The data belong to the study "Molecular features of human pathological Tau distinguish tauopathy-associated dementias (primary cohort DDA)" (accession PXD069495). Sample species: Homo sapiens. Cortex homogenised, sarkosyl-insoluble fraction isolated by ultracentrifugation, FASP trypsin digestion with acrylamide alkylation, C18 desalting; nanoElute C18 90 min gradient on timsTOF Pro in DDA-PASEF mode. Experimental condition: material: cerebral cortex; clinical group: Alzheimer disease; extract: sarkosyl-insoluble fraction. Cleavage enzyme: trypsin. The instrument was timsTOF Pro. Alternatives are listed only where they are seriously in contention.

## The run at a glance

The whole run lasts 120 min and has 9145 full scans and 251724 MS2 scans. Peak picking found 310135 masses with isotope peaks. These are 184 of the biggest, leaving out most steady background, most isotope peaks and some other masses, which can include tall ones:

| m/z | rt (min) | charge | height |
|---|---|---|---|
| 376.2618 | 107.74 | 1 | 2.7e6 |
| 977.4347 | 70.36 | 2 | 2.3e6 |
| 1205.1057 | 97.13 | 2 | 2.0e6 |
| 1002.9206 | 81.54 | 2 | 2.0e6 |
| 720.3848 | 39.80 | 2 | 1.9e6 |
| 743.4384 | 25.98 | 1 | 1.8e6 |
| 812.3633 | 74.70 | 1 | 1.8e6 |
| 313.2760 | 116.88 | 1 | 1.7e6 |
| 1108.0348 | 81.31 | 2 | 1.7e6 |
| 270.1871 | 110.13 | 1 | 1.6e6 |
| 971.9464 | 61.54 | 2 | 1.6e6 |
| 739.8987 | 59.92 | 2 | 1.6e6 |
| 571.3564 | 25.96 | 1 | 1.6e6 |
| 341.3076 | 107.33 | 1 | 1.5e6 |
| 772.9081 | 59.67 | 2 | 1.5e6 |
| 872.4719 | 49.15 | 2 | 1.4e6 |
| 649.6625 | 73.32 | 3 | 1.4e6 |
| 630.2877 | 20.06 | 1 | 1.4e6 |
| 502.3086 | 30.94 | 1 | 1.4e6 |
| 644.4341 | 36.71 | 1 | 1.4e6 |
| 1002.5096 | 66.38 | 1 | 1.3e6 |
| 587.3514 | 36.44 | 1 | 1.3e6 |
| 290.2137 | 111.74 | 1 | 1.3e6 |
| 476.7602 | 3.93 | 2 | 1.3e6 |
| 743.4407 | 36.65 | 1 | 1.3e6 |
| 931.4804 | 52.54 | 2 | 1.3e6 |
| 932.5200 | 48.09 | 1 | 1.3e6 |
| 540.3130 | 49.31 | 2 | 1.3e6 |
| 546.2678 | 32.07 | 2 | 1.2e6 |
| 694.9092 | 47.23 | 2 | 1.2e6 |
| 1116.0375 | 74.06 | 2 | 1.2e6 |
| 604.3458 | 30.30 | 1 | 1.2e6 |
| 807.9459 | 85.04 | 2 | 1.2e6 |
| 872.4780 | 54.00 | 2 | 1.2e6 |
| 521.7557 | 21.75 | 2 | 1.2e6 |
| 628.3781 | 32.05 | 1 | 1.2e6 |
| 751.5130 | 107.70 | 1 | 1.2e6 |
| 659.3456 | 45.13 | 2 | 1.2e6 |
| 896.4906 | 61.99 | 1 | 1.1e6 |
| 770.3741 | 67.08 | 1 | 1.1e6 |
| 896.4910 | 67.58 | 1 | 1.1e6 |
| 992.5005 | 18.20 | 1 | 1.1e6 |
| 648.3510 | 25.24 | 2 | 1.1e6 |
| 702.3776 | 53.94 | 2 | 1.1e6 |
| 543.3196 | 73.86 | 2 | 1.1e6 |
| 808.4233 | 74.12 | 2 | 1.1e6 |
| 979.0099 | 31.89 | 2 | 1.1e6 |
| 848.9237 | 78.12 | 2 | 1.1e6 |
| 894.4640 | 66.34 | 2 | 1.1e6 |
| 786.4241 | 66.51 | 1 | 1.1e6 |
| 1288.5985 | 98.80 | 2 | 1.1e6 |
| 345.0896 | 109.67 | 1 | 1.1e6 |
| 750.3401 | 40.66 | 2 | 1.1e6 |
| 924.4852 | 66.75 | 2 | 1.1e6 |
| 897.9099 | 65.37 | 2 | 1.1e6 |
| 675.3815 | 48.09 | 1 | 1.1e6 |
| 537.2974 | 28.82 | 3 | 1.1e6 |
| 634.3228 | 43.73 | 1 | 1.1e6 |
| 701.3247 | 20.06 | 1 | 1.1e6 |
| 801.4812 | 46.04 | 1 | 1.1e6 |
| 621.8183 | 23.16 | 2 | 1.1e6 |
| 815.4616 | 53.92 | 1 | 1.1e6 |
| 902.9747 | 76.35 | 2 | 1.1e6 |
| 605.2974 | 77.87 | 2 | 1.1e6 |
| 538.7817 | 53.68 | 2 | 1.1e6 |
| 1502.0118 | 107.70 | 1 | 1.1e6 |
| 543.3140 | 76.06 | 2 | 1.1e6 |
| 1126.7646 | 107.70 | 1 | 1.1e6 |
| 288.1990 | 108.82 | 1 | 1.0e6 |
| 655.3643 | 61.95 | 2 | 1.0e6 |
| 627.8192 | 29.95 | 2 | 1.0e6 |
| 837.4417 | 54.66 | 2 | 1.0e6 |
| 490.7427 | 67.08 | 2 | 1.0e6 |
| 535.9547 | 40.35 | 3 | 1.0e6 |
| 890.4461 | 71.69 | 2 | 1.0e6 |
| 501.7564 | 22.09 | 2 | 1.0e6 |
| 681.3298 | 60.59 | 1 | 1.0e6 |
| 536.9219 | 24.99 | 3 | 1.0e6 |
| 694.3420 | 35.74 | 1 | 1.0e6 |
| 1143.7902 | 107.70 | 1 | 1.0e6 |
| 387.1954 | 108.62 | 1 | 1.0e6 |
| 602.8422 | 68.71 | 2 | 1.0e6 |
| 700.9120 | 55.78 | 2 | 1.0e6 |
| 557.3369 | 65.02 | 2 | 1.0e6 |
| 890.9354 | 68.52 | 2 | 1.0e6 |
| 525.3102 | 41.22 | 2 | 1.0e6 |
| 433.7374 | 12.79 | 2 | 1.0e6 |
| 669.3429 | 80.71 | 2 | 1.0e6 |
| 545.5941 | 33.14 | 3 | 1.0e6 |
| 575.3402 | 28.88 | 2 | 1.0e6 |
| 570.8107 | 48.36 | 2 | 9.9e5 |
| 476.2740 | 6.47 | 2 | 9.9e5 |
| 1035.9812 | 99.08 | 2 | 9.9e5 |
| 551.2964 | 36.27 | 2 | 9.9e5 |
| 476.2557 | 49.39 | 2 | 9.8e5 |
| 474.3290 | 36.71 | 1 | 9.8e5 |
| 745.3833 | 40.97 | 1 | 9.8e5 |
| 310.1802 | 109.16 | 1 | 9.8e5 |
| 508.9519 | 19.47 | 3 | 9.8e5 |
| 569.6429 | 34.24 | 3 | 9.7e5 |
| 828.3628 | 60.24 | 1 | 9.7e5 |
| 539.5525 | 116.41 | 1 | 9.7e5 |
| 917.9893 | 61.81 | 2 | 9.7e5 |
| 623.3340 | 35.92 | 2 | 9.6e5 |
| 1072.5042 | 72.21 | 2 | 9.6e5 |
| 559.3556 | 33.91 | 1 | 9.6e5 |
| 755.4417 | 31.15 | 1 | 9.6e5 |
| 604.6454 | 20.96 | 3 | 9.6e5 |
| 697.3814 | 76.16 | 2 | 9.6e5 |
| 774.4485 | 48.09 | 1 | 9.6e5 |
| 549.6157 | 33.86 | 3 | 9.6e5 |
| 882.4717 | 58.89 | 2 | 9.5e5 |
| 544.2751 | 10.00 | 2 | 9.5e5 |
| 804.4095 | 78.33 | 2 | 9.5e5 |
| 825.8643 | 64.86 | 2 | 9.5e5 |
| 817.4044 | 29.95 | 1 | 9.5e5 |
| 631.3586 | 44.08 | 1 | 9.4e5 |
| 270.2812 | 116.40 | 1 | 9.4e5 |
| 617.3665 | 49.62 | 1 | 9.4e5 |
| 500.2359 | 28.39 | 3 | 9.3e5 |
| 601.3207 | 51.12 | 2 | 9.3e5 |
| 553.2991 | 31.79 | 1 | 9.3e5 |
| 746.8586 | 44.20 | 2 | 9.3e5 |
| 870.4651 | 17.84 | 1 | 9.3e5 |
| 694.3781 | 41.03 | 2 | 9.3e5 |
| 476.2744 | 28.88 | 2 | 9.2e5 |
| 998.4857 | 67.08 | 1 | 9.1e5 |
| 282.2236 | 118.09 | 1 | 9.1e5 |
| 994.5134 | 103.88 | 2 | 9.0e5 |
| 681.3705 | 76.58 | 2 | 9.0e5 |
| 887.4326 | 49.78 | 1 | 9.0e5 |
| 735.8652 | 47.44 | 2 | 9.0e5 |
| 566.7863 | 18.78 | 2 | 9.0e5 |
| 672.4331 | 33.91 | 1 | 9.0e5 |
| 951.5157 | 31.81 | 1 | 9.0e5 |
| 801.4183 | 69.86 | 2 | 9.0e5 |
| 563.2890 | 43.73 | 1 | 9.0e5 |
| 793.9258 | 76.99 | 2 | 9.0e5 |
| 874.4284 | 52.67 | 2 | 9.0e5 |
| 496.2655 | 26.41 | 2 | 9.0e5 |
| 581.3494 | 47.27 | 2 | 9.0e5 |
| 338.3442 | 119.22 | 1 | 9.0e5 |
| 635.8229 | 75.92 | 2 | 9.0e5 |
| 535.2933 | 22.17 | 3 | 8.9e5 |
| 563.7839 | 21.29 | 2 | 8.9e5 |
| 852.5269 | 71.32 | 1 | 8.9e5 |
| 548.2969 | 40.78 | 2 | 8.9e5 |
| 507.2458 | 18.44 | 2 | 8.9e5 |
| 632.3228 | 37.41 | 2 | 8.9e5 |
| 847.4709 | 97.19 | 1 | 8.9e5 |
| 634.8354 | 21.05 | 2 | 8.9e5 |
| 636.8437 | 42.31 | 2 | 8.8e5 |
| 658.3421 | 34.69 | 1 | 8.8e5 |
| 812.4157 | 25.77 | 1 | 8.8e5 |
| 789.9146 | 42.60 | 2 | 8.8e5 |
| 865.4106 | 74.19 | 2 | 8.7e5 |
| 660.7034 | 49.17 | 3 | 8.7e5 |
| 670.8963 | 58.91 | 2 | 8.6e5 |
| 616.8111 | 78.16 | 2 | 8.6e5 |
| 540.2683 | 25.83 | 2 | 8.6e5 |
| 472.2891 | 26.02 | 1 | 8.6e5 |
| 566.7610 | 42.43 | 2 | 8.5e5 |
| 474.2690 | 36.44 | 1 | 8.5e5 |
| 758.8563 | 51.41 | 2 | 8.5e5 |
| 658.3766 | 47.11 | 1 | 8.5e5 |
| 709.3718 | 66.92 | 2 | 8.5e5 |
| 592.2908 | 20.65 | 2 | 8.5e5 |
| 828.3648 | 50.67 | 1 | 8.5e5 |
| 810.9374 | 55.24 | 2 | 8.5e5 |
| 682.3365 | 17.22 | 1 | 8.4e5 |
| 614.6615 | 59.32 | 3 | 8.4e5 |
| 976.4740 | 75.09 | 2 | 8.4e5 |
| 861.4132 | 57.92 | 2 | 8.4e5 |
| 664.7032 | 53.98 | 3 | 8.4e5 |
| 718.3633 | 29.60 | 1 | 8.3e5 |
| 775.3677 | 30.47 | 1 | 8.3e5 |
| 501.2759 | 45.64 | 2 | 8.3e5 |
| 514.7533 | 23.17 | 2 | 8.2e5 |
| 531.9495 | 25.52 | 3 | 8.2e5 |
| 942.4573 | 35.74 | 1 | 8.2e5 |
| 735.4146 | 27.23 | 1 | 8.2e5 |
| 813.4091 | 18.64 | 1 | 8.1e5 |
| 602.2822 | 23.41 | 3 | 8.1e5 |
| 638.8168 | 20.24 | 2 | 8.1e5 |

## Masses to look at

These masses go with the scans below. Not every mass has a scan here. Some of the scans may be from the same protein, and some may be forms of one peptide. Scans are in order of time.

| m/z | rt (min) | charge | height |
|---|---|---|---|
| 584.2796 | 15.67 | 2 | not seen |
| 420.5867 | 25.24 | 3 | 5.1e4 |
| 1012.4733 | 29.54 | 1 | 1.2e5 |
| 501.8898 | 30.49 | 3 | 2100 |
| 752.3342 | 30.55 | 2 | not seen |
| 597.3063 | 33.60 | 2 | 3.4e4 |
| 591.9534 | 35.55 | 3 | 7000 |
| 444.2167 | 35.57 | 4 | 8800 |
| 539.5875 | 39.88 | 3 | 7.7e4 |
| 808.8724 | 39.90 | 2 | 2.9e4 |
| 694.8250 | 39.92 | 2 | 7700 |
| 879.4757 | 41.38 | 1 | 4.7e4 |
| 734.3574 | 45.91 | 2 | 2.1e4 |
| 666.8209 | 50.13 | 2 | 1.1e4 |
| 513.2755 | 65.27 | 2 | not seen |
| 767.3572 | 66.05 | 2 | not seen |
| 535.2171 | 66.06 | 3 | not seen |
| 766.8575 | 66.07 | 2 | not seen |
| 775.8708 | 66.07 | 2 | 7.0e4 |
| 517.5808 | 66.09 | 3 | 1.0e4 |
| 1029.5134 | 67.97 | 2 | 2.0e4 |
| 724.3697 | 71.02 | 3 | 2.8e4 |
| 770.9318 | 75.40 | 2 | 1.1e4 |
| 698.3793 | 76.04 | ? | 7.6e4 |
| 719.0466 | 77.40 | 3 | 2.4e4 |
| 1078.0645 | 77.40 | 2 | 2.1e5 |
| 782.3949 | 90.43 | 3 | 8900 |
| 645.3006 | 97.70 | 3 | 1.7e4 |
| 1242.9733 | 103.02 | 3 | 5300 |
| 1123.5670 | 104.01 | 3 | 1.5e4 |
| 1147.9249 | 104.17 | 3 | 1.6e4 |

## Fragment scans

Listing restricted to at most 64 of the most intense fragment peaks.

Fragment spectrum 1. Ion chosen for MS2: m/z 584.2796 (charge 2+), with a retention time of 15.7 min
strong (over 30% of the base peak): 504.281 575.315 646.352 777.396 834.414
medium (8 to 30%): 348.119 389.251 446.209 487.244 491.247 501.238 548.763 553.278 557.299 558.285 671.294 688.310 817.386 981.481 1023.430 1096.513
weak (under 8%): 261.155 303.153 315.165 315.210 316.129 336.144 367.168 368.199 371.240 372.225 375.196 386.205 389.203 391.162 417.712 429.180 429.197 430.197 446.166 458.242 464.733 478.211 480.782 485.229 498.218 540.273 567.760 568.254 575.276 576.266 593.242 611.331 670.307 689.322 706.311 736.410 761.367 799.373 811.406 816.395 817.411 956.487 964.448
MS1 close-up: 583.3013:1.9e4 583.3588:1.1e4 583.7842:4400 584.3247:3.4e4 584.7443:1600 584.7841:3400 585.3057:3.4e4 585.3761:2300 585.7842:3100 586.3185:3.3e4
Top candidate: ADFGMAADKNK
Confidence: 99%
Source protein: Propionyl-CoA carboxylase beta chain, mitochondrial (PCCB, P05166)
Peak identities: 261.155 y2, 315.165 y6-NH3²⁺, 316.129 b3-H2O, 371.240 y3-H2O, 372.225 y3-NH3, 386.205 AADK internal, 389.203 y7²⁺, 389.251 y3, 391.162 b4, 417.712 y8²⁺, 487.244 y4-NH3, 491.247 y9²⁺, 504.281 y4, 548.763 y10²⁺, 557.299 y5-H2O, 558.285 y5-NH3, 575.276 precursor-H2O²⁺, 575.315 y5, 593.242 b6, 646.352 y6, 777.396 y7, 816.395 y8-H2O, 817.386 y8-NH3, 834.414 y8, 964.448 y9-NH3, 981.481 y9, 1096.513 y10

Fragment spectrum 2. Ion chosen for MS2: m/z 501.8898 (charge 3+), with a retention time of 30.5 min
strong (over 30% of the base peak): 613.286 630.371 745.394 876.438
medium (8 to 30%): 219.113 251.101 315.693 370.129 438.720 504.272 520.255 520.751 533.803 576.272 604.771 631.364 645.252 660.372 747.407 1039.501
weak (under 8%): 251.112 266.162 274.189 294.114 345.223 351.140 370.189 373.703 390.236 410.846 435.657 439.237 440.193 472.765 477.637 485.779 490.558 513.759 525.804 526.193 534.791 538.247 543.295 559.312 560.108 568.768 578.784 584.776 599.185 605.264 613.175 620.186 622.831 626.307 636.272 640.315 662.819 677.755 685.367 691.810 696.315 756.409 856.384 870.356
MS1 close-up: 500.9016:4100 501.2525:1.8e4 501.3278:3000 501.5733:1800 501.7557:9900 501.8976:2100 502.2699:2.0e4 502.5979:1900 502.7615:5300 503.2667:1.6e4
Top candidate: DYGEYMDKNNVR
Confidence: 99%
Source protein: Single-stranded DNA-binding protein, mitochondrial (SSBP1, Q04837)
Peak identities: 251.101 a2, 274.189 y2, 438.720 y7²⁺, 520.255 y8²⁺, 584.776 y9²⁺, 604.771 y10-NH3²⁺, 613.286 y10²⁺, 630.371 y5, 745.394 y6, 876.438 y7, 1039.501 y8

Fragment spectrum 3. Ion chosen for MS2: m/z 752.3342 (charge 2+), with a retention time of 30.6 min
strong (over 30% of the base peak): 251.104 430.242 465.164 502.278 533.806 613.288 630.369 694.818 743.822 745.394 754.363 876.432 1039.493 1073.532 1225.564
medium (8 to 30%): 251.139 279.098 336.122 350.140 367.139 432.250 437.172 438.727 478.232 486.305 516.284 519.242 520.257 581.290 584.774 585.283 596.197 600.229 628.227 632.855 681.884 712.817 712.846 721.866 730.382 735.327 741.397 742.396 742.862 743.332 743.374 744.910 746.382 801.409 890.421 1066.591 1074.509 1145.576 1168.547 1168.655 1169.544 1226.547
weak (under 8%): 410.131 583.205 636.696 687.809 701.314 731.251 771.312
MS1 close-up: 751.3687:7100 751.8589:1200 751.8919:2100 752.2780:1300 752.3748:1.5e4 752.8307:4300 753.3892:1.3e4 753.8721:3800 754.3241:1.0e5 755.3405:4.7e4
Same neutral mass as scan 2, in a different charge state and at about the same time. The peaks in common include scan 2's y5, y6, y7, y7²⁺, y8, y8²⁺, y9²⁺ and y10²⁺.
Top candidate: DYGEYMDKNNVR
Confidence: 99%
Source protein: Single-stranded DNA-binding protein, mitochondrial (SSBP1, Q04837)
Peak identities: 251.104 a2, 279.098 b2, 336.122 b3, 438.727 y7²⁺, 465.164 b4, 502.278 y4, 520.257 y8²⁺, 584.774 y9²⁺, 600.229 a5, 613.288 y10²⁺, 628.227 b5, 630.369 y5, 694.818 y11²⁺, 743.332 precursor-H2O²⁺, 743.822 precursor-NH3²⁺, 745.394 y6, 876.432 y7, 1039.493 y8, 1168.547 y9, 1169.544 y9 isotope, 1225.564 y10

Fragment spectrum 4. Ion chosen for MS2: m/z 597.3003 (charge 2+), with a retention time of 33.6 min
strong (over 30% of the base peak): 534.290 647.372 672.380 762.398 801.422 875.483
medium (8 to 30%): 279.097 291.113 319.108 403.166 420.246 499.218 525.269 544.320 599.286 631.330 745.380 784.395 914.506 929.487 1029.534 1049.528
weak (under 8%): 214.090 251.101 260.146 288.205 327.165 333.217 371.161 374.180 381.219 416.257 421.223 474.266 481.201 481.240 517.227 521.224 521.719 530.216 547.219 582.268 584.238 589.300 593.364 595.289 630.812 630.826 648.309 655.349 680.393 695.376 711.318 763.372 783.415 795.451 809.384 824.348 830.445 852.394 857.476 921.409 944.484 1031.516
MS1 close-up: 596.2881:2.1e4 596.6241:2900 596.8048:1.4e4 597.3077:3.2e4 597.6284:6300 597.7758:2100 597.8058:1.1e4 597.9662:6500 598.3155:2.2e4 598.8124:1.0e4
Top candidate: SGC[+71.0371]LDINSSVK
Confidence: 99%
Source protein: Propionyl-CoA carboxylase beta chain, mitochondrial (PCCB, P05166)
Peak identities: 291.113 a3, 319.108 b3, 333.217 y3, 403.166 C[+71.0371]LD internal, 420.246 y4, 525.269 y9²⁺, 534.290 y5, 547.219 b5, 647.372 y6, 745.380 y7-NH3, 762.398 y7, 857.476 y8-H2O, 875.483 y8, 1031.516 y9-H2O, 1049.528 y9

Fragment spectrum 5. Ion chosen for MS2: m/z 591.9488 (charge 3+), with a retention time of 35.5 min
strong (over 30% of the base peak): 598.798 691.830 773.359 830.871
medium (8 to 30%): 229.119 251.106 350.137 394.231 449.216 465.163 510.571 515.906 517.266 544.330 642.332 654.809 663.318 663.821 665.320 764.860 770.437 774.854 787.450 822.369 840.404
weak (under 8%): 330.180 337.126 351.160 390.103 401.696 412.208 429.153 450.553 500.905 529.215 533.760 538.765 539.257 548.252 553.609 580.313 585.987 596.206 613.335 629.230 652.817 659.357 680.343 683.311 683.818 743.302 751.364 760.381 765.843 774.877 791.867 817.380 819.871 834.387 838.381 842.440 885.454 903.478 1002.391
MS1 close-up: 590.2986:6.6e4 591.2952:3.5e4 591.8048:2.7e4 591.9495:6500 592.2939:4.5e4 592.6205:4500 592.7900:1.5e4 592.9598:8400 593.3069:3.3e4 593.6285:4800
Top candidate: IDYGEYMDKN[+0.9840]NVRR
Confidence: 90%
Could also be: IDYGEYMDKNN[+0.9840]VRR, probability 10%
These differ only in where the modification sits.
Source protein: Single-stranded DNA-binding protein, mitochondrial (SSBP1, Q04837)
Peak identities (first sequence): 229.119 b2, 330.180 y5²⁺, 350.137 YGE internal, 394.231 y6²⁺, 465.163 DYGE internal, 515.906 y12³⁺, 517.266 y8²⁺, 544.330 y4, 598.798 y9²⁺, 642.332 y5-NH3, 654.809 y10-NH3²⁺, 659.357 y5, 663.318 y10²⁺, 663.821 y10²⁺ isotope, 683.311 y11-NH3²⁺, 683.818 y11-NH3²⁺ isotope, 691.830 y11²⁺, 764.860 y12-NH3²⁺, 770.437 y6-NH3, 773.359 y12²⁺, 787.450 y6, 822.369 y13-NH3²⁺, 830.871 y13²⁺, 885.454 y7-NH3

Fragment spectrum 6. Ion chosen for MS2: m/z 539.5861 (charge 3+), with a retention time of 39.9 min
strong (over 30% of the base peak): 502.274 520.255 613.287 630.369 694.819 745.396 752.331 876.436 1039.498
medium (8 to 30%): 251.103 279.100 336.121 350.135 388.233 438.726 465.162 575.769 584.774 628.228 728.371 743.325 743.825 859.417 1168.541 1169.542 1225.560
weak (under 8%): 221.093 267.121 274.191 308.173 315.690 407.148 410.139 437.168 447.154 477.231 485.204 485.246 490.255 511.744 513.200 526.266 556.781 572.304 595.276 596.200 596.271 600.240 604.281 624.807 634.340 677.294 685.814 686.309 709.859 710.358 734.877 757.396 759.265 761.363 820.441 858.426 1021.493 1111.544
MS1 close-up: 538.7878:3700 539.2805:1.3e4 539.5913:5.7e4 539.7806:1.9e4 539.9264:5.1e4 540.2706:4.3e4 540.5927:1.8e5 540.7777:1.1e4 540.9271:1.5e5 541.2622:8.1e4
Against scan 3, the neutral mass is about 113.08 Da heavier. Shared peaks include scan 3's y7²⁺, y8, y8²⁺, y9, y9²⁺, y10, y10²⁺ and y11²⁺.
Top candidate: IDYGEYMDKNNVR
Confidence: 99%
Source protein: Single-stranded DNA-binding protein, mitochondrial (SSBP1, Q04837)
Peak identities: 221.093 YG internal, 251.103 DY-CO internal, 274.191 y2, 279.100 DY internal, 315.690 y5²⁺, 336.121 DYG internal, 350.135 YGE internal, 388.233 y3, 410.139 YMD internal, 438.726 y7²⁺, 465.162 DYGE internal, 485.246 y4-NH3, 502.274 y4, 511.744 y8-NH3²⁺, 513.200 YGEY internal, 520.255 y8²⁺, 575.769 y9-H2O²⁺, 584.774 y9²⁺, 604.281 y10-H2O²⁺, 613.287 y10²⁺, 630.369 y5, 685.814 y11-H2O²⁺, 686.309 y11-NH3²⁺, 694.819 y11²⁺, 728.371 y6-NH3, 743.325 y12-H2O²⁺, 743.825 y12-NH3²⁺, 745.396 y6, 752.331 y12²⁺, 858.426 y7-H2O, 859.417 y7-NH3, 876.436 y7, 1021.493 y8-H2O, 1039.498 y8, 1168.541 y9, 1169.542 y9 isotope, 1225.560 y10

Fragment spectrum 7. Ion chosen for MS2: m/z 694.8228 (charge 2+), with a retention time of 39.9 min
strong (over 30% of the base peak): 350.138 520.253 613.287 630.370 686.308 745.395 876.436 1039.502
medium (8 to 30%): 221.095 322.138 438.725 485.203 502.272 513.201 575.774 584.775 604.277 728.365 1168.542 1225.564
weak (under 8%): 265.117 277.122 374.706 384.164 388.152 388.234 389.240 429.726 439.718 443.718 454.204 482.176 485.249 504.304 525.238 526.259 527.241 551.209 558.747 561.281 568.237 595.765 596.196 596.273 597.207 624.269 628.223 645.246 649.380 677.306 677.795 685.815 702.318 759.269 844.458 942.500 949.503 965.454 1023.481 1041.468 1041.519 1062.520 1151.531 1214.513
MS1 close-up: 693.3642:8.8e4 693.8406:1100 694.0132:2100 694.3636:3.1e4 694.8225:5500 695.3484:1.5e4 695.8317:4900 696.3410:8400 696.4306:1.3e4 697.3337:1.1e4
Compared with scan 2, this peptide measures about 115.02 Da lighter. The peaks in common include scan 2's y5, y6, y7, y7²⁺, y8, y8²⁺, y9²⁺ and y10²⁺.
Top candidate: YGEYMDKNNVR
Confidence: 99%
Source protein: Single-stranded DNA-binding protein, mitochondrial (SSBP1, Q04837)
Peak identities: 221.095 b2, 322.138 a3, 350.138 b3, 388.234 y3, 438.725 y7²⁺, 485.203 a4, 485.249 y4-NH3, 502.272 y4, 513.201 b4, 520.253 y8²⁺, 575.774 y9-H2O²⁺, 584.775 y9²⁺, 604.277 y10-H2O²⁺, 613.287 y10²⁺, 630.370 y5, 685.815 precursor-H2O²⁺, 686.308 precursor-NH3²⁺, 728.365 y6-NH3, 745.395 y6, 759.269 b6, 876.436 y7, 1039.502 y8, 1151.531 y9-NH3, 1168.542 y9, 1214.513 b10, 1225.564 y10

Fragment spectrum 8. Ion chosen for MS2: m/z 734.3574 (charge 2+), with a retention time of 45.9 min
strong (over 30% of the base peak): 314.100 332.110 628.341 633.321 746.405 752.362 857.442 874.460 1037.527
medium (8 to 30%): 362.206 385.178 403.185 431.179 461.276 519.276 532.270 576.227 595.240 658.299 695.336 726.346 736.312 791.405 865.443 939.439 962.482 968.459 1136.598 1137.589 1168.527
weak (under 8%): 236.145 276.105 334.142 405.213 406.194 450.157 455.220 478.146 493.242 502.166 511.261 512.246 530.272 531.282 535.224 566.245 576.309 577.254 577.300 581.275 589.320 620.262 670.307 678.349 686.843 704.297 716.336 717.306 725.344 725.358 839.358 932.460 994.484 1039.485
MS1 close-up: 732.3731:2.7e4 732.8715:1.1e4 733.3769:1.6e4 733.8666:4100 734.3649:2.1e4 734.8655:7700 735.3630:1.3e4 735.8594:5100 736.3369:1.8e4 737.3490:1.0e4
Top candidate: DSEVYQLGDVSQK
Confidence: 99%
Source protein: Single-stranded DNA-binding protein, mitochondrial (SSBP1, Q04837)
Peak identities: 314.100 b3-H2O, 332.110 b3, 362.206 y3, 403.185 a4, 405.213 YQL internal, 431.179 b4, 461.276 y4, 519.276 y9²⁺, 576.227 b5-H2O, 576.309 y5, 633.321 y6, 704.297 b6-H2O, 725.344 precursor-H2O²⁺, 746.405 y7, 857.442 y8-NH3, 874.460 y8, 1037.527 y9, 1136.598 y10

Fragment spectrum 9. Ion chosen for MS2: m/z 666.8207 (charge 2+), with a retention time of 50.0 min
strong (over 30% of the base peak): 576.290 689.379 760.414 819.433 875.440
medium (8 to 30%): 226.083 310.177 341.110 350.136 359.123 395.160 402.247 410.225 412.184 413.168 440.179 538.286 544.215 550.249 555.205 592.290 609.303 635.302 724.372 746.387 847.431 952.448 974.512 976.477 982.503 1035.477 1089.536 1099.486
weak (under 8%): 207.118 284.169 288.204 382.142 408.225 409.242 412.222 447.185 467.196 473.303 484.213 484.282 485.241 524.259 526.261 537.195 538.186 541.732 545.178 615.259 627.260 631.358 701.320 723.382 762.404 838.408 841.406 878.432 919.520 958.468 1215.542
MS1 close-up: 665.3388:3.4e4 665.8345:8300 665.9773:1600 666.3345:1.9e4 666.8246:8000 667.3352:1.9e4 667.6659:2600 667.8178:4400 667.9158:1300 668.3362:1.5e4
Top candidate: ENDVDALC[+71.0371]NLR
Confidence: 99%
Source protein: Propionyl-CoA carboxylase beta chain, mitochondrial (PCCB, P05166)
Peak identities: 226.083 b2-H2O, 288.204 y2, 341.110 b3-H2O, 359.123 b3, 402.247 y3, 440.179 b4-H2O, 555.205 b5-H2O, 576.290 y4, 689.379 y5, 760.414 y6, 875.440 y7, 974.512 y8, 1089.536 y9

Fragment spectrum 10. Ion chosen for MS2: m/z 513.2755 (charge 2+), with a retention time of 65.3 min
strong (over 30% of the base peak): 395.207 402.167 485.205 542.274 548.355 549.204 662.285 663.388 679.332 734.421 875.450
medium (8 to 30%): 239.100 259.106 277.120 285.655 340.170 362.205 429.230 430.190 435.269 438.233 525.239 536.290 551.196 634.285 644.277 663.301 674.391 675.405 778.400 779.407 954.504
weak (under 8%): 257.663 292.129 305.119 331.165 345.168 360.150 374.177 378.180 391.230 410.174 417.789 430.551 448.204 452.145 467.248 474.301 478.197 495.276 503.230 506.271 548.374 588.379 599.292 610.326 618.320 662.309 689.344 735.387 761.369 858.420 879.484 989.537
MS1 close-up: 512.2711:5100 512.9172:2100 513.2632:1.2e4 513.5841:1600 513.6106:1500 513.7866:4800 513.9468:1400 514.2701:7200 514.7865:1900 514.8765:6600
Top candidate: AGYADIFLR
Confidence: 99%
Source protein: Propionyl-CoA carboxylase beta chain, mitochondrial (PCCB, P05166)
Peak identities: 292.129 b3, 435.269 y3, 478.197 b5, 548.355 y4, 663.388 y5, 734.421 y6, 879.484 y7-H2O, 954.504 y8

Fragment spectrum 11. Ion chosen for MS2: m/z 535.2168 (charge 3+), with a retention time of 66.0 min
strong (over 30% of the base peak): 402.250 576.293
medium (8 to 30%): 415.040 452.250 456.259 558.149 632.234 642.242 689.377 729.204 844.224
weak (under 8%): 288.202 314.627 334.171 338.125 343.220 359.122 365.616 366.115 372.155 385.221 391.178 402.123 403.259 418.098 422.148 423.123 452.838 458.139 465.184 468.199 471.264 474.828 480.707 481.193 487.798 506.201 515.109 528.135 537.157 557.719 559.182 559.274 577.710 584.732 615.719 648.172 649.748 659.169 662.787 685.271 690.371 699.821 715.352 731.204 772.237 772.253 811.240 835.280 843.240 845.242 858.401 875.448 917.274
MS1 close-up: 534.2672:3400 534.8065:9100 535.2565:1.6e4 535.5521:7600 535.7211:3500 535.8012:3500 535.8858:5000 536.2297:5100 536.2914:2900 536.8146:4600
Against scan 9, this peptide measures about 271.00 Da heavier. The peaks in common include scan 9's y2, y3, y4, y5 and y7.
Top candidate: AFENDVDALC[+71.0371]NLR, carrying an iron(III) ion in place of three protons (+52.911 Da) at an undetermined site
Confidence: 90%
Source protein: Propionyl-CoA carboxylase beta chain, mitochondrial (PCCB, P05166)
Peak identities: 288.202 y2, 385.221 y3-NH3, 402.250 y3, 515.109 b4, 559.274 y4-NH3, 576.293 y4, 689.377 y5, 729.204 b6, 844.224 b7, 858.401 y7-NH3, 875.448 y7

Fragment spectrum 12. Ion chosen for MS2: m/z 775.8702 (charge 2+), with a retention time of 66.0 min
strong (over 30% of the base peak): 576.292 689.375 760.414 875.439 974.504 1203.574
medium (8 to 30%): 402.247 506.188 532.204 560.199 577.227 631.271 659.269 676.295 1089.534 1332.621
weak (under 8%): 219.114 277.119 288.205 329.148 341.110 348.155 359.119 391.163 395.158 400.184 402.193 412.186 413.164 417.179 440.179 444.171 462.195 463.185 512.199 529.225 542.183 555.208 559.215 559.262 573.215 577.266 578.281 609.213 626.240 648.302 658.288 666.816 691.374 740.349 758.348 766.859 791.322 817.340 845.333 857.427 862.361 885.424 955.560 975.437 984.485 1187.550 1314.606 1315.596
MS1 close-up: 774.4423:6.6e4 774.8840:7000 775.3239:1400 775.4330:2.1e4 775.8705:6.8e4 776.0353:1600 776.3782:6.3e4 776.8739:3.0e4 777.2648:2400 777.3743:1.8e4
Against scan 11, the neutral mass is about 52.90 Da lighter. The peaks in common include that scan's y2, y3, y4, y5 and y7. Shifted by that mass: that scan's b4 to 462.195, b6 to 676.295, b7 to 791.322.
Top candidate: AFENDVDALC[+71.0371]NLR
Confidence: 99%
Source protein: Propionyl-CoA carboxylase beta chain, mitochondrial (PCCB, P05166)
Peak identities: 219.114 b2, 277.119 FE internal, 288.205 y2, 329.148 NDV internal, 341.110 END-H2O internal, 348.155 b3, 359.119 END internal, 391.163 FEN internal, 402.247 y3, 444.171 NDVD internal, 462.195 b4, 506.188 FEND internal, 559.215 b5-H2O, 559.262 y4-NH3, 560.199 b5-NH3, 576.292 y4, 577.227 b5, 648.302 a6, 658.288 b6-H2O, 659.269 b6-NH3, 666.816 y11²⁺, 676.295 b6, 689.375 y5, 740.349 y12²⁺, 760.414 y6, 766.859 precursor-H2O²⁺, 791.322 b7, 845.333 b8-NH3, 857.427 y7-H2O, 862.361 b8, 875.439 y7, 974.504 y8, 975.437 b9, 1089.534 y9, 1203.574 y10, 1314.606 y11-H2O, 1315.596 y11-NH3, 1332.621 y11

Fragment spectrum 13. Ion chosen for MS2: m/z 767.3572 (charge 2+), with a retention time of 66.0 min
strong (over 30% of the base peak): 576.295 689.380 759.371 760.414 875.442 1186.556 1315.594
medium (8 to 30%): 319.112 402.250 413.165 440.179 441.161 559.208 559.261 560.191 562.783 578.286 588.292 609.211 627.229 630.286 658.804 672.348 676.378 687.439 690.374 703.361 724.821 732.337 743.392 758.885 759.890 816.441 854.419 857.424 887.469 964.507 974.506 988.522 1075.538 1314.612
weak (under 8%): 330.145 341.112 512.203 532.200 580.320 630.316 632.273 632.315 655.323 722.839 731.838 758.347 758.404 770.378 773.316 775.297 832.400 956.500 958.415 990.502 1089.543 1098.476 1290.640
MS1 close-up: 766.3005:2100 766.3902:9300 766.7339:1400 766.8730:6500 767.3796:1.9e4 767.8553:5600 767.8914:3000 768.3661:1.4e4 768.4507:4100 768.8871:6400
Relative to scan 12, the neutral mass is about 17.03 Da lighter. Recurring here: that scan's y3, y4, y5, y6, y7, y8 and y9. Moved by the same mass, divided by the ion's charge: that scan's b5 to 560.191, b9 to 958.415, y10 to 1186.556, y11 to 1315.594, y12²⁺ to 731.838.
Top candidate: AFEN[-17.0265]DVDALC[+71.0371]NLR
Confidence: 75%
Could also be: anything else, probability 25%
Source protein: Propionyl-CoA carboxylase beta chain, mitochondrial (PCCB, P05166), if the peptide is right
Peak identities: 330.145 b3-H2O, 402.250 y3, 441.161 EN[-17.0265]DV internal, 559.261 y4-NH3, 560.191 b5, 576.295 y4, 672.348 y5-NH3, 689.380 y5, 722.839 y12-H2O²⁺, 731.838 y12²⁺, 743.392 y6-NH3, 758.347 precursor-H2O²⁺, 760.414 y6, 857.424 y7-H2O, 875.442 y7, 956.500 y8-H2O, 958.415 b9, 974.506 y8, 1089.543 y9, 1186.556 y10, 1315.594 y11

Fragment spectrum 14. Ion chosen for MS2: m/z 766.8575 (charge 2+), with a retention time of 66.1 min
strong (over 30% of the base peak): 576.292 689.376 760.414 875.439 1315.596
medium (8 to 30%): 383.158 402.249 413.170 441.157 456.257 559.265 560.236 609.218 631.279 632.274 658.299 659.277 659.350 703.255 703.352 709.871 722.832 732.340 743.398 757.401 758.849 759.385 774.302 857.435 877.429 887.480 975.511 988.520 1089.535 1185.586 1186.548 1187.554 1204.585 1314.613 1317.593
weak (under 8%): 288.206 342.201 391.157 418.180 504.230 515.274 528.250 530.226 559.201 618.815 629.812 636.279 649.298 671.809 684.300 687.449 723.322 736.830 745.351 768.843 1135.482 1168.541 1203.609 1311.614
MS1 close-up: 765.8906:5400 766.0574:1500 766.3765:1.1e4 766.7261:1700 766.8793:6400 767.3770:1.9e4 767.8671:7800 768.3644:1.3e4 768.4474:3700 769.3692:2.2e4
Top candidate: not identified

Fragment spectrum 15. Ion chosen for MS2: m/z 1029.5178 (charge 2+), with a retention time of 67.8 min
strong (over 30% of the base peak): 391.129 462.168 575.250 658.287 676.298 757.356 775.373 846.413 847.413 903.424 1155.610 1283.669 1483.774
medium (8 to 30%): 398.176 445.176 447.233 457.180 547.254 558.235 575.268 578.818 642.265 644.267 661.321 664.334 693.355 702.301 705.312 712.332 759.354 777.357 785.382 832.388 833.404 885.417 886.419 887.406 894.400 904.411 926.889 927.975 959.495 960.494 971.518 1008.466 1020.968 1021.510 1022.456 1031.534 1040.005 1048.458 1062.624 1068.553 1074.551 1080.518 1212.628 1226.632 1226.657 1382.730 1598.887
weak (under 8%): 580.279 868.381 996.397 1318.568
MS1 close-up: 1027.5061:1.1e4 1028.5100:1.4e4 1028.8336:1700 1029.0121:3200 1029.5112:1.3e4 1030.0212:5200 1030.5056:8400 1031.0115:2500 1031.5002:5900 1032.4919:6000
Top candidate: M[+15.9949]DQAITVGAPVIGLNDSGGAR
Confidence: 99%
Source protein: Propionyl-CoA carboxylase beta chain, mitochondrial (PCCB, P05166)
Peak identities: 391.129 b3, 447.233 y5, 462.168 b4, 547.254 a5, 575.250 b5, 658.287 b6-H2O, 676.298 b6, 757.356 b7-H2O, 775.373 b7, 832.388 b8, 846.413 y9, 847.413 y9 isotope, 885.417 b9-H2O, 903.424 b9, 959.495 y10, 1155.610 y12, 1212.628 b12, 1226.657 y13, 1283.669 y14, 1382.730 b14, 1483.774 y16

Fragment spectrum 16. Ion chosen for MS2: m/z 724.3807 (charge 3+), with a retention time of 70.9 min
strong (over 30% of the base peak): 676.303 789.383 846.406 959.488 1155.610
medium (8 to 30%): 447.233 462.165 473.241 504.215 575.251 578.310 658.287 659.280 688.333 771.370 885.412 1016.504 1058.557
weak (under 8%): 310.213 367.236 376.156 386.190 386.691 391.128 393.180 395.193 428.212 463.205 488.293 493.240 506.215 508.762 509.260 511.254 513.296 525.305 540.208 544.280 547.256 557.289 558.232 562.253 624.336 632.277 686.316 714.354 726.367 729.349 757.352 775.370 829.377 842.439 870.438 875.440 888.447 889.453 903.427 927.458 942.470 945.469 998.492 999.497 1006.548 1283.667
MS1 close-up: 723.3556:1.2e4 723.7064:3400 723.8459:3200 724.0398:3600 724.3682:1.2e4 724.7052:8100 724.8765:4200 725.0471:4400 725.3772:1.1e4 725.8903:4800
Compared with scan 15, this peptide measures about 113.10 Da heavier. Recurring here: scan 15's y5, y9, y10, y12 and y14. Moved by the same mass: scan 15's b5 to 688.333 (b6 here), b6 to 789.383 (b7 here), b8 to 945.469 (b9 here), b9 to 1016.504 (b10 here).
Top candidate: IM[+15.9949]DQAITVGAPVIGLNDSGGAR
Confidence: 99%
Source protein: Propionyl-CoA carboxylase beta chain, mitochondrial (PCCB, P05166)
Peak identities: 310.213 PVI internal, 367.236 PVIG internal, 376.156 b3, 386.190 y8-H2O²⁺, 391.128 M[+15.9949]DQ internal, 395.193 y8²⁺, 428.212 DQAI internal, 447.233 y5, 462.165 M[+15.9949]DQA internal, 504.215 b4, 511.254 b5-CH4SO, 547.256 a5, 558.232 b5-NH3, 562.253 y6, 575.251 b5, 578.310 y12²⁺, 624.336 b6-CH4SO, 658.287 y7-H2O, 659.280 y7-NH3, 676.303 y7, 688.333 b6, 771.370 b7-H2O, 789.383 b7, 829.377 y9-NH3, 846.406 y9, 870.438 b8-H2O, 888.447 b8, 927.458 b9-H2O, 942.470 y10-NH3, 945.469 b9, 959.488 y10, 998.492 b10-H2O, 999.497 b10-NH3, 1016.504 b10, 1058.557 y11, 1155.610 y12, 1283.667 y14

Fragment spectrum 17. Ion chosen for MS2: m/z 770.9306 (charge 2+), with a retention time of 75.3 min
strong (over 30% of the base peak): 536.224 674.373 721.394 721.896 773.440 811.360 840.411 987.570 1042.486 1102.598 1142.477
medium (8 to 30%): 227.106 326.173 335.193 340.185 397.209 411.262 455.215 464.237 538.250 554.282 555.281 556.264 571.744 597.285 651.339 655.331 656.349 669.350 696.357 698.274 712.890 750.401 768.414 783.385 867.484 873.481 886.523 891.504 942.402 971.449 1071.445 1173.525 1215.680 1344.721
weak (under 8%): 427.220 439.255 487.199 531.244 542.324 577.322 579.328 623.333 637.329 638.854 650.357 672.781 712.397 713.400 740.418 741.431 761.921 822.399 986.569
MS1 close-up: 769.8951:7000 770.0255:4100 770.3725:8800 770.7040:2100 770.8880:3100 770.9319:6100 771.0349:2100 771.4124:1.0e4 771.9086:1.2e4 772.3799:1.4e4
Top candidate: VPELDTIVPLESTK
Confidence: 99%
Source protein: Propionyl-CoA carboxylase beta chain, mitochondrial (PCCB, P05166)
Peak identities: 326.173 b3, 335.193 y3, 340.185 PEL internal, 411.262 a4, 427.220 PLES internal, 439.255 b4, 455.215 PELD internal, 464.237 y4, 554.282 b5, 556.264 PELDT internal, 577.322 y5, 655.331 b6, 669.350 PELDTI internal, 674.373 y6, 721.394 y13²⁺, 721.896 y13²⁺ isotope, 740.418 a7, 750.401 b7-H2O, 761.921 precursor-H2O²⁺, 768.414 b7, 773.440 y7, 867.484 b8, 886.523 y8, 987.570 y9, 1102.598 y10, 1215.680 y11, 1344.721 y12

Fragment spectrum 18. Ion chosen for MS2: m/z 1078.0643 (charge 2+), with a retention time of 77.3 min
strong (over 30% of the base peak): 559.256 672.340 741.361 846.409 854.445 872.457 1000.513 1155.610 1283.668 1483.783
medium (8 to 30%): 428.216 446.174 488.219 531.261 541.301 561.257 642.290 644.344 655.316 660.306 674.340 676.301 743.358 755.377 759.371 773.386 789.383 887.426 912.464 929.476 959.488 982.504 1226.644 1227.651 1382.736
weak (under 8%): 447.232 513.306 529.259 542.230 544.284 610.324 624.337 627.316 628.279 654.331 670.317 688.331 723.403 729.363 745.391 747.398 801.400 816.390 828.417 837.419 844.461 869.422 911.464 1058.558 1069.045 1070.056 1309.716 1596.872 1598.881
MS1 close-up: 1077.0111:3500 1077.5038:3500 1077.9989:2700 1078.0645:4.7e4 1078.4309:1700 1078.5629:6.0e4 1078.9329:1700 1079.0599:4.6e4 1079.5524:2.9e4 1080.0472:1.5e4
Against scan 16, the neutral mass is about 16.01 Da lighter. The peaks in common include scan 16's y5, y7, y9, y10, y11, y12 and y14. Moved by the same mass: scan 16's b4 to 488.219, b5 to 559.256, b6 to 672.340, b7 to 773.386, b8 to 872.457.
Top candidate: IMDQAITVGAPVIGLNDSGGAR
Confidence: 99%
Source protein: Propionyl-CoA carboxylase beta chain, mitochondrial (PCCB, P05166)
Peak identities: 428.216 DQAI internal, 446.174 MDQA internal, 447.232 y5, 488.219 b4, 531.261 a5, 542.230 b5-NH3, 559.256 b5, 644.344 a6, 654.331 b6-H2O, 655.316 b6-NH3, 672.340 b6, 676.301 y7, 745.391 a7, 755.377 b7-H2O, 773.386 b7, 789.383 y8, 844.461 a8, 846.409 y9, 854.445 b8-H2O, 872.457 b8, 911.464 b9-H2O, 929.476 b9, 959.488 y10, 982.504 b10-H2O, 1000.513 b10, 1058.558 y11, 1069.045 precursor-H2O²⁺, 1155.610 y12, 1226.644 y13, 1227.651 y13 isotope, 1283.668 y14, 1309.716 b13, 1382.736 y15, 1483.783 y16, 1596.872 y17

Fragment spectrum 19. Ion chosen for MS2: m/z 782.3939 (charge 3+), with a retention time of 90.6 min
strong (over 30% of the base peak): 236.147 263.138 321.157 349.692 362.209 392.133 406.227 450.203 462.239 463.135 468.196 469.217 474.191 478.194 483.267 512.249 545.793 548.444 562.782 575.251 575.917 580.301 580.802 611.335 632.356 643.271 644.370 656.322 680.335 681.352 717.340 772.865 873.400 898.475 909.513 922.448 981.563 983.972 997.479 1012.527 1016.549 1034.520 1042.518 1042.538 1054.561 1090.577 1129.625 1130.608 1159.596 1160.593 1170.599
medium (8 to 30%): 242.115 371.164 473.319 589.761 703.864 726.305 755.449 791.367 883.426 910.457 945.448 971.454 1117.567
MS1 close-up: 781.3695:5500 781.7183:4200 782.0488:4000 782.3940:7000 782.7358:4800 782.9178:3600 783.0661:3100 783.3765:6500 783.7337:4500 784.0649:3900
Top candidate: VYVFSQDFTVFGGSLSGAHAQK
Confidence: 90%
Source protein: Propionyl-CoA carboxylase beta chain, mitochondrial (PCCB, P05166)
Peak identities: 263.138 b2, 362.209 b3, 406.227 y8²⁺, 462.239 VFSQ internal, 478.194 FSQD internal, 483.267 y4, 580.301 y12²⁺, 611.335 y6, 680.335 y7-H2O, 898.475 y9, 910.457 y18-NH3²⁺, 983.972 y19-NH3²⁺, 1012.527 y11, 1159.596 y12, 1160.593 y12 isotope

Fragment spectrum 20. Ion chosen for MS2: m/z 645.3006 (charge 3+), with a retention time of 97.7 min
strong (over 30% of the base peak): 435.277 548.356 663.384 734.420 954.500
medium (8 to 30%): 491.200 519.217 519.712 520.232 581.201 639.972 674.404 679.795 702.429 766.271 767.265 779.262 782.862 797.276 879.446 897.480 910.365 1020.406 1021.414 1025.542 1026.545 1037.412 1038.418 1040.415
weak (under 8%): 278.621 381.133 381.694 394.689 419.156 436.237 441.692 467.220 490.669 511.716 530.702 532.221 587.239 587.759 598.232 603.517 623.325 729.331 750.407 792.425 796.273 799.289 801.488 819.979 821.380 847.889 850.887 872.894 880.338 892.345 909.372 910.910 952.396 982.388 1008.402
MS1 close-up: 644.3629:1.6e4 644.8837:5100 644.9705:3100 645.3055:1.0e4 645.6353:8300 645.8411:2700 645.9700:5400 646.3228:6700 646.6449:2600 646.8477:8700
Against scan 10, this peptide measures about 908.34 Da heavier. Shared peaks include that scan's y3, y4, y5, y6 and y8.
Top candidate: IQEGVESLAGYADIFLR plus an iron(III) ion in place of three protons (+52.911 Da), site not determined
Confidence: 90%
Source protein: Propionyl-CoA carboxylase beta chain, mitochondrial (PCCB, P05166)
Peak identities: 435.277 y3, 548.356 y4, 663.384 y5, 734.420 y6, 796.273 b7, 897.480 y7, 910.910 y16²⁺, 954.500 y8, 1025.542 y9, 1026.545 y9 isotope, 1037.412 b10

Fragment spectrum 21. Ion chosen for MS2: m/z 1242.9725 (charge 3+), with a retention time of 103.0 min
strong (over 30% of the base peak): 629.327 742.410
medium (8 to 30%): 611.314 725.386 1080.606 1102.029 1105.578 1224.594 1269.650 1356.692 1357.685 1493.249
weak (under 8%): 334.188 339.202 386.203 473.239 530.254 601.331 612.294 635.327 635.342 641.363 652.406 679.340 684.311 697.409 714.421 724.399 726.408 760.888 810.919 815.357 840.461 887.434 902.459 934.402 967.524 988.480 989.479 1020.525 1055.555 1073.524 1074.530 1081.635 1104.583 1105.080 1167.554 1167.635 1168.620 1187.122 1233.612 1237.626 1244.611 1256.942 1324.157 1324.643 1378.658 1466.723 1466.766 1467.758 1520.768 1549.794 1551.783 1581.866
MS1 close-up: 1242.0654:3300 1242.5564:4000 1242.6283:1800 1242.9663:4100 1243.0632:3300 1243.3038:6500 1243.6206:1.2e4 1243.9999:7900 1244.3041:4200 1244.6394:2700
Top candidate: NVTASGVIPQISLIMGPC[+71.0371]AGGAVYSPALTDFTFMVK
Confidence: 90%
Source protein: Propionyl-CoA carboxylase beta chain, mitochondrial (PCCB, P05166)
Peak identities: 339.202 IPQ internal, 386.203 b4, 473.239 b5, 530.254 b6, 601.331 a7, 611.314 b7-H2O, 612.294 b7-NH3, 629.327 b7, 635.327 y11²⁺, 652.406 PQISLI internal, 724.399 b8-H2O, 725.386 b8-NH3, 742.410 b8, 887.434 y7, 902.459 y17²⁺, 967.524 b10, 988.480 y8, 989.479 y8 isotope, 1073.524 y20²⁺, 1080.606 b11, 1102.029 y21²⁺, 1167.554 y22²⁺, 1167.635 b12, 1269.650 y11, 1324.157 y25²⁺, 1356.692 y12, 1357.685 y12 isotope, 1493.249 y28²⁺, 1549.794 y29²⁺, 1581.866 b16

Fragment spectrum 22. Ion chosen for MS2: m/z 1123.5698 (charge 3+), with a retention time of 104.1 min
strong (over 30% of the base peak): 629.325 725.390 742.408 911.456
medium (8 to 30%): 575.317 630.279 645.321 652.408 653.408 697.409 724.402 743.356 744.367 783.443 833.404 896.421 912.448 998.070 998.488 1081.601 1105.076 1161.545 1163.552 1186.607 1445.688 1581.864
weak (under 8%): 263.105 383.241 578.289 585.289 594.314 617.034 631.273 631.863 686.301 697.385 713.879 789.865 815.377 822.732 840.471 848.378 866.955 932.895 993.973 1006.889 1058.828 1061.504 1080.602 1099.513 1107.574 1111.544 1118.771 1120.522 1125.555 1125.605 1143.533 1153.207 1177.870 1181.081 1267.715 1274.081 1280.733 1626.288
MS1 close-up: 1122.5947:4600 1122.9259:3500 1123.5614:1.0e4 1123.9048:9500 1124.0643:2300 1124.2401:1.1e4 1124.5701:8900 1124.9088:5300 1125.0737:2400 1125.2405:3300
Compared with scan 21, this peptide measures about 358.21 Da lighter. Recurring here: scan 21's b7, b8, b11 and b16. Shifted by that mass: that scan's y8 to 630.279 (y5 here), y11 to 911.456 (y8 here), y12 to 998.488 (y9 here).
Top candidate: NVTASGVIPQISLIMGPC[+71.0371]AGGAVYSPALTDFTF
Confidence: 90%
Source protein: Propionyl-CoA carboxylase beta chain, mitochondrial (PCCB, P05166)
Peak identities: 263.105 DF internal, 629.325 b7, 630.279 y5, 645.321 PALTDF internal, 724.402 b8-H2O, 725.390 b8-NH3, 742.408 b8, 743.356 y6, 911.456 y8, 998.488 y9, 1080.602 b11, 1143.533 y10-H2O, 1161.545 y10, 1280.733 b13, 1445.688 y14, 1581.864 b16

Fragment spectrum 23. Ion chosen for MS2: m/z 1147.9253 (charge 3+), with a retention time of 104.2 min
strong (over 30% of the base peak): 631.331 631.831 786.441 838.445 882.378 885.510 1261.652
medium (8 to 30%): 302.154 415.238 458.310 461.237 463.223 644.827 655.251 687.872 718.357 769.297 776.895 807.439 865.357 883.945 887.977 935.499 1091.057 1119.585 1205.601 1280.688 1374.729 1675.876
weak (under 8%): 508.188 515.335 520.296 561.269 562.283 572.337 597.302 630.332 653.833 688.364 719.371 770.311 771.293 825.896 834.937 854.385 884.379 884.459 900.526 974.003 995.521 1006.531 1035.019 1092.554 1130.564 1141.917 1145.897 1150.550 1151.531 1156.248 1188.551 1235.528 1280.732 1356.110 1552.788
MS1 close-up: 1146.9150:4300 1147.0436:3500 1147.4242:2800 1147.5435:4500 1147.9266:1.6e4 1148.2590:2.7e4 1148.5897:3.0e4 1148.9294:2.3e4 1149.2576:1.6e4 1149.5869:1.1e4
Top candidate: FC[+71.0371]DAFNIPLITFVDVPGFLPGTAQEYGGIIR
Confidence: 99%
Source protein: Propionyl-CoA carboxylase beta chain, mitochondrial (PCCB, P05166)
Peak identities: 458.310 y4, 461.237 FVDV internal, 508.188 b4, 515.335 y5, 631.331 y12²⁺, 631.831 y12²⁺ isotope, 655.251 b5, 687.872 y13²⁺, 769.297 b6, 807.439 y7, 838.445 y16²⁺, 854.385 a7, 865.357 b7-NH3, 882.378 b7, 887.977 y17²⁺, 935.499 y8, 1006.531 y9, 1141.917 precursor-H2O³⁺, 1205.601 b10, 1261.652 y12, 1280.688 y24²⁺, 1374.729 y13, 1552.788 b13, 1675.876 y16

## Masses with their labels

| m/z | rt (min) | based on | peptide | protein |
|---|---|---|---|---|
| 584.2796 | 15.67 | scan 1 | ADFGMAADKNK | PCCB |
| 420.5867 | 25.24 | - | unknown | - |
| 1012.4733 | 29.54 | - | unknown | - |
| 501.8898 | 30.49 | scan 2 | DYGEYMDKNNVR | SSBP1 |
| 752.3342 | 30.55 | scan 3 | DYGEYMDKNNVR | SSBP1 |
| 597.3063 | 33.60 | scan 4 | SGC[+71.0371]LDINSSVK | PCCB |
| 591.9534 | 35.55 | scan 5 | IDYGEYMDKN[+0.9840]NVRR (site uncertain) | SSBP1 |
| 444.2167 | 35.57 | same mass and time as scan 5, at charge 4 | IDYGEYMDKN[+0.9840]NVRR (site uncertain) | SSBP1 |
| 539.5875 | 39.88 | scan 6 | IDYGEYMDKNNVR | SSBP1 |
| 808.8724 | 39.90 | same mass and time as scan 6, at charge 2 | IDYGEYMDKNNVR | SSBP1 |
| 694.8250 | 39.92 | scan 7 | YGEYMDKNNVR | SSBP1 |
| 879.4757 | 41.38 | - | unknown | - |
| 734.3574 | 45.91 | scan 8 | DSEVYQLGDVSQK | SSBP1 |
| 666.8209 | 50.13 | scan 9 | ENDVDALC[+71.0371]NLR | PCCB |
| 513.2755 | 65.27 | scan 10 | AGYADIFLR | PCCB |
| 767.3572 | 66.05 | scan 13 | AFEN[-17.0265]DVDALC[+71.0371]NLR (uncertain) | PCCB, if the peptide is right |
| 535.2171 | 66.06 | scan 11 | AFENDVDALC[+71.0371]NLR, carrying an iron(III) ion in place of three protons (+52.911 Da) at an undetermined site | PCCB |
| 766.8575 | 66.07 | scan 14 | unknown | - |
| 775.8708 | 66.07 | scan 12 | AFENDVDALC[+71.0371]NLR | PCCB |
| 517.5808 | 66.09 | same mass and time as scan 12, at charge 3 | AFENDVDALC[+71.0371]NLR | PCCB |
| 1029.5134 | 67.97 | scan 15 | M[+15.9949]DQAITVGAPVIGLNDSGGAR | PCCB |
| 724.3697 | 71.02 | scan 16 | IM[+15.9949]DQAITVGAPVIGLNDSGGAR | PCCB |
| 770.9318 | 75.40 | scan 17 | VPELDTIVPLESTK | PCCB |
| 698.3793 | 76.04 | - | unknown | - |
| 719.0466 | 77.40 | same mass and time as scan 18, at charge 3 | IMDQAITVGAPVIGLNDSGGAR | PCCB |
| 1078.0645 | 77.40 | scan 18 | IMDQAITVGAPVIGLNDSGGAR | PCCB |
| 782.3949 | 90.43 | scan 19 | VYVFSQDFTVFGGSLSGAHAQK | PCCB |
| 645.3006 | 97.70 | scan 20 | IQEGVESLAGYADIFLR + an iron(III) ion in place of three protons (+52.911 Da) (site open) | PCCB |
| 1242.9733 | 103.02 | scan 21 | NVTASGVIPQISLIMGPC[+71.0371]AGGAVYSPALTDFTFMVK | PCCB |
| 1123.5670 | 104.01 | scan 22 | NVTASGVIPQISLIMGPC[+71.0371]AGGAVYSPALTDFTF | PCCB |
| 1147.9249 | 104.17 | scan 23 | FC[+71.0371]DAFNIPLITFVDVPGFLPGTAQEYGGIIR | PCCB |

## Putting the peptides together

- Scans 1, 4, 9, 10, 11, 12, 15, 16, 17, 18, 19, 20, 21, 22 and 23: 13 peptides of Propionyl-CoA carboxylase beta chain, mitochondrial (PCCB, P05166). These scans cover residues 91-101, 119-140, 144-218, 260-272, 299-312, 363-373 and 380-410 of its 539 residues. Scan 13 may belong here too.
- Scans 2, 3, 5, 6, 7 and 8: 5 peptides of Single-stranded DNA-binding protein, mitochondrial (SSBP1, Q04837). These scans cover residues 69-81 and 114-127 of its 148 residues.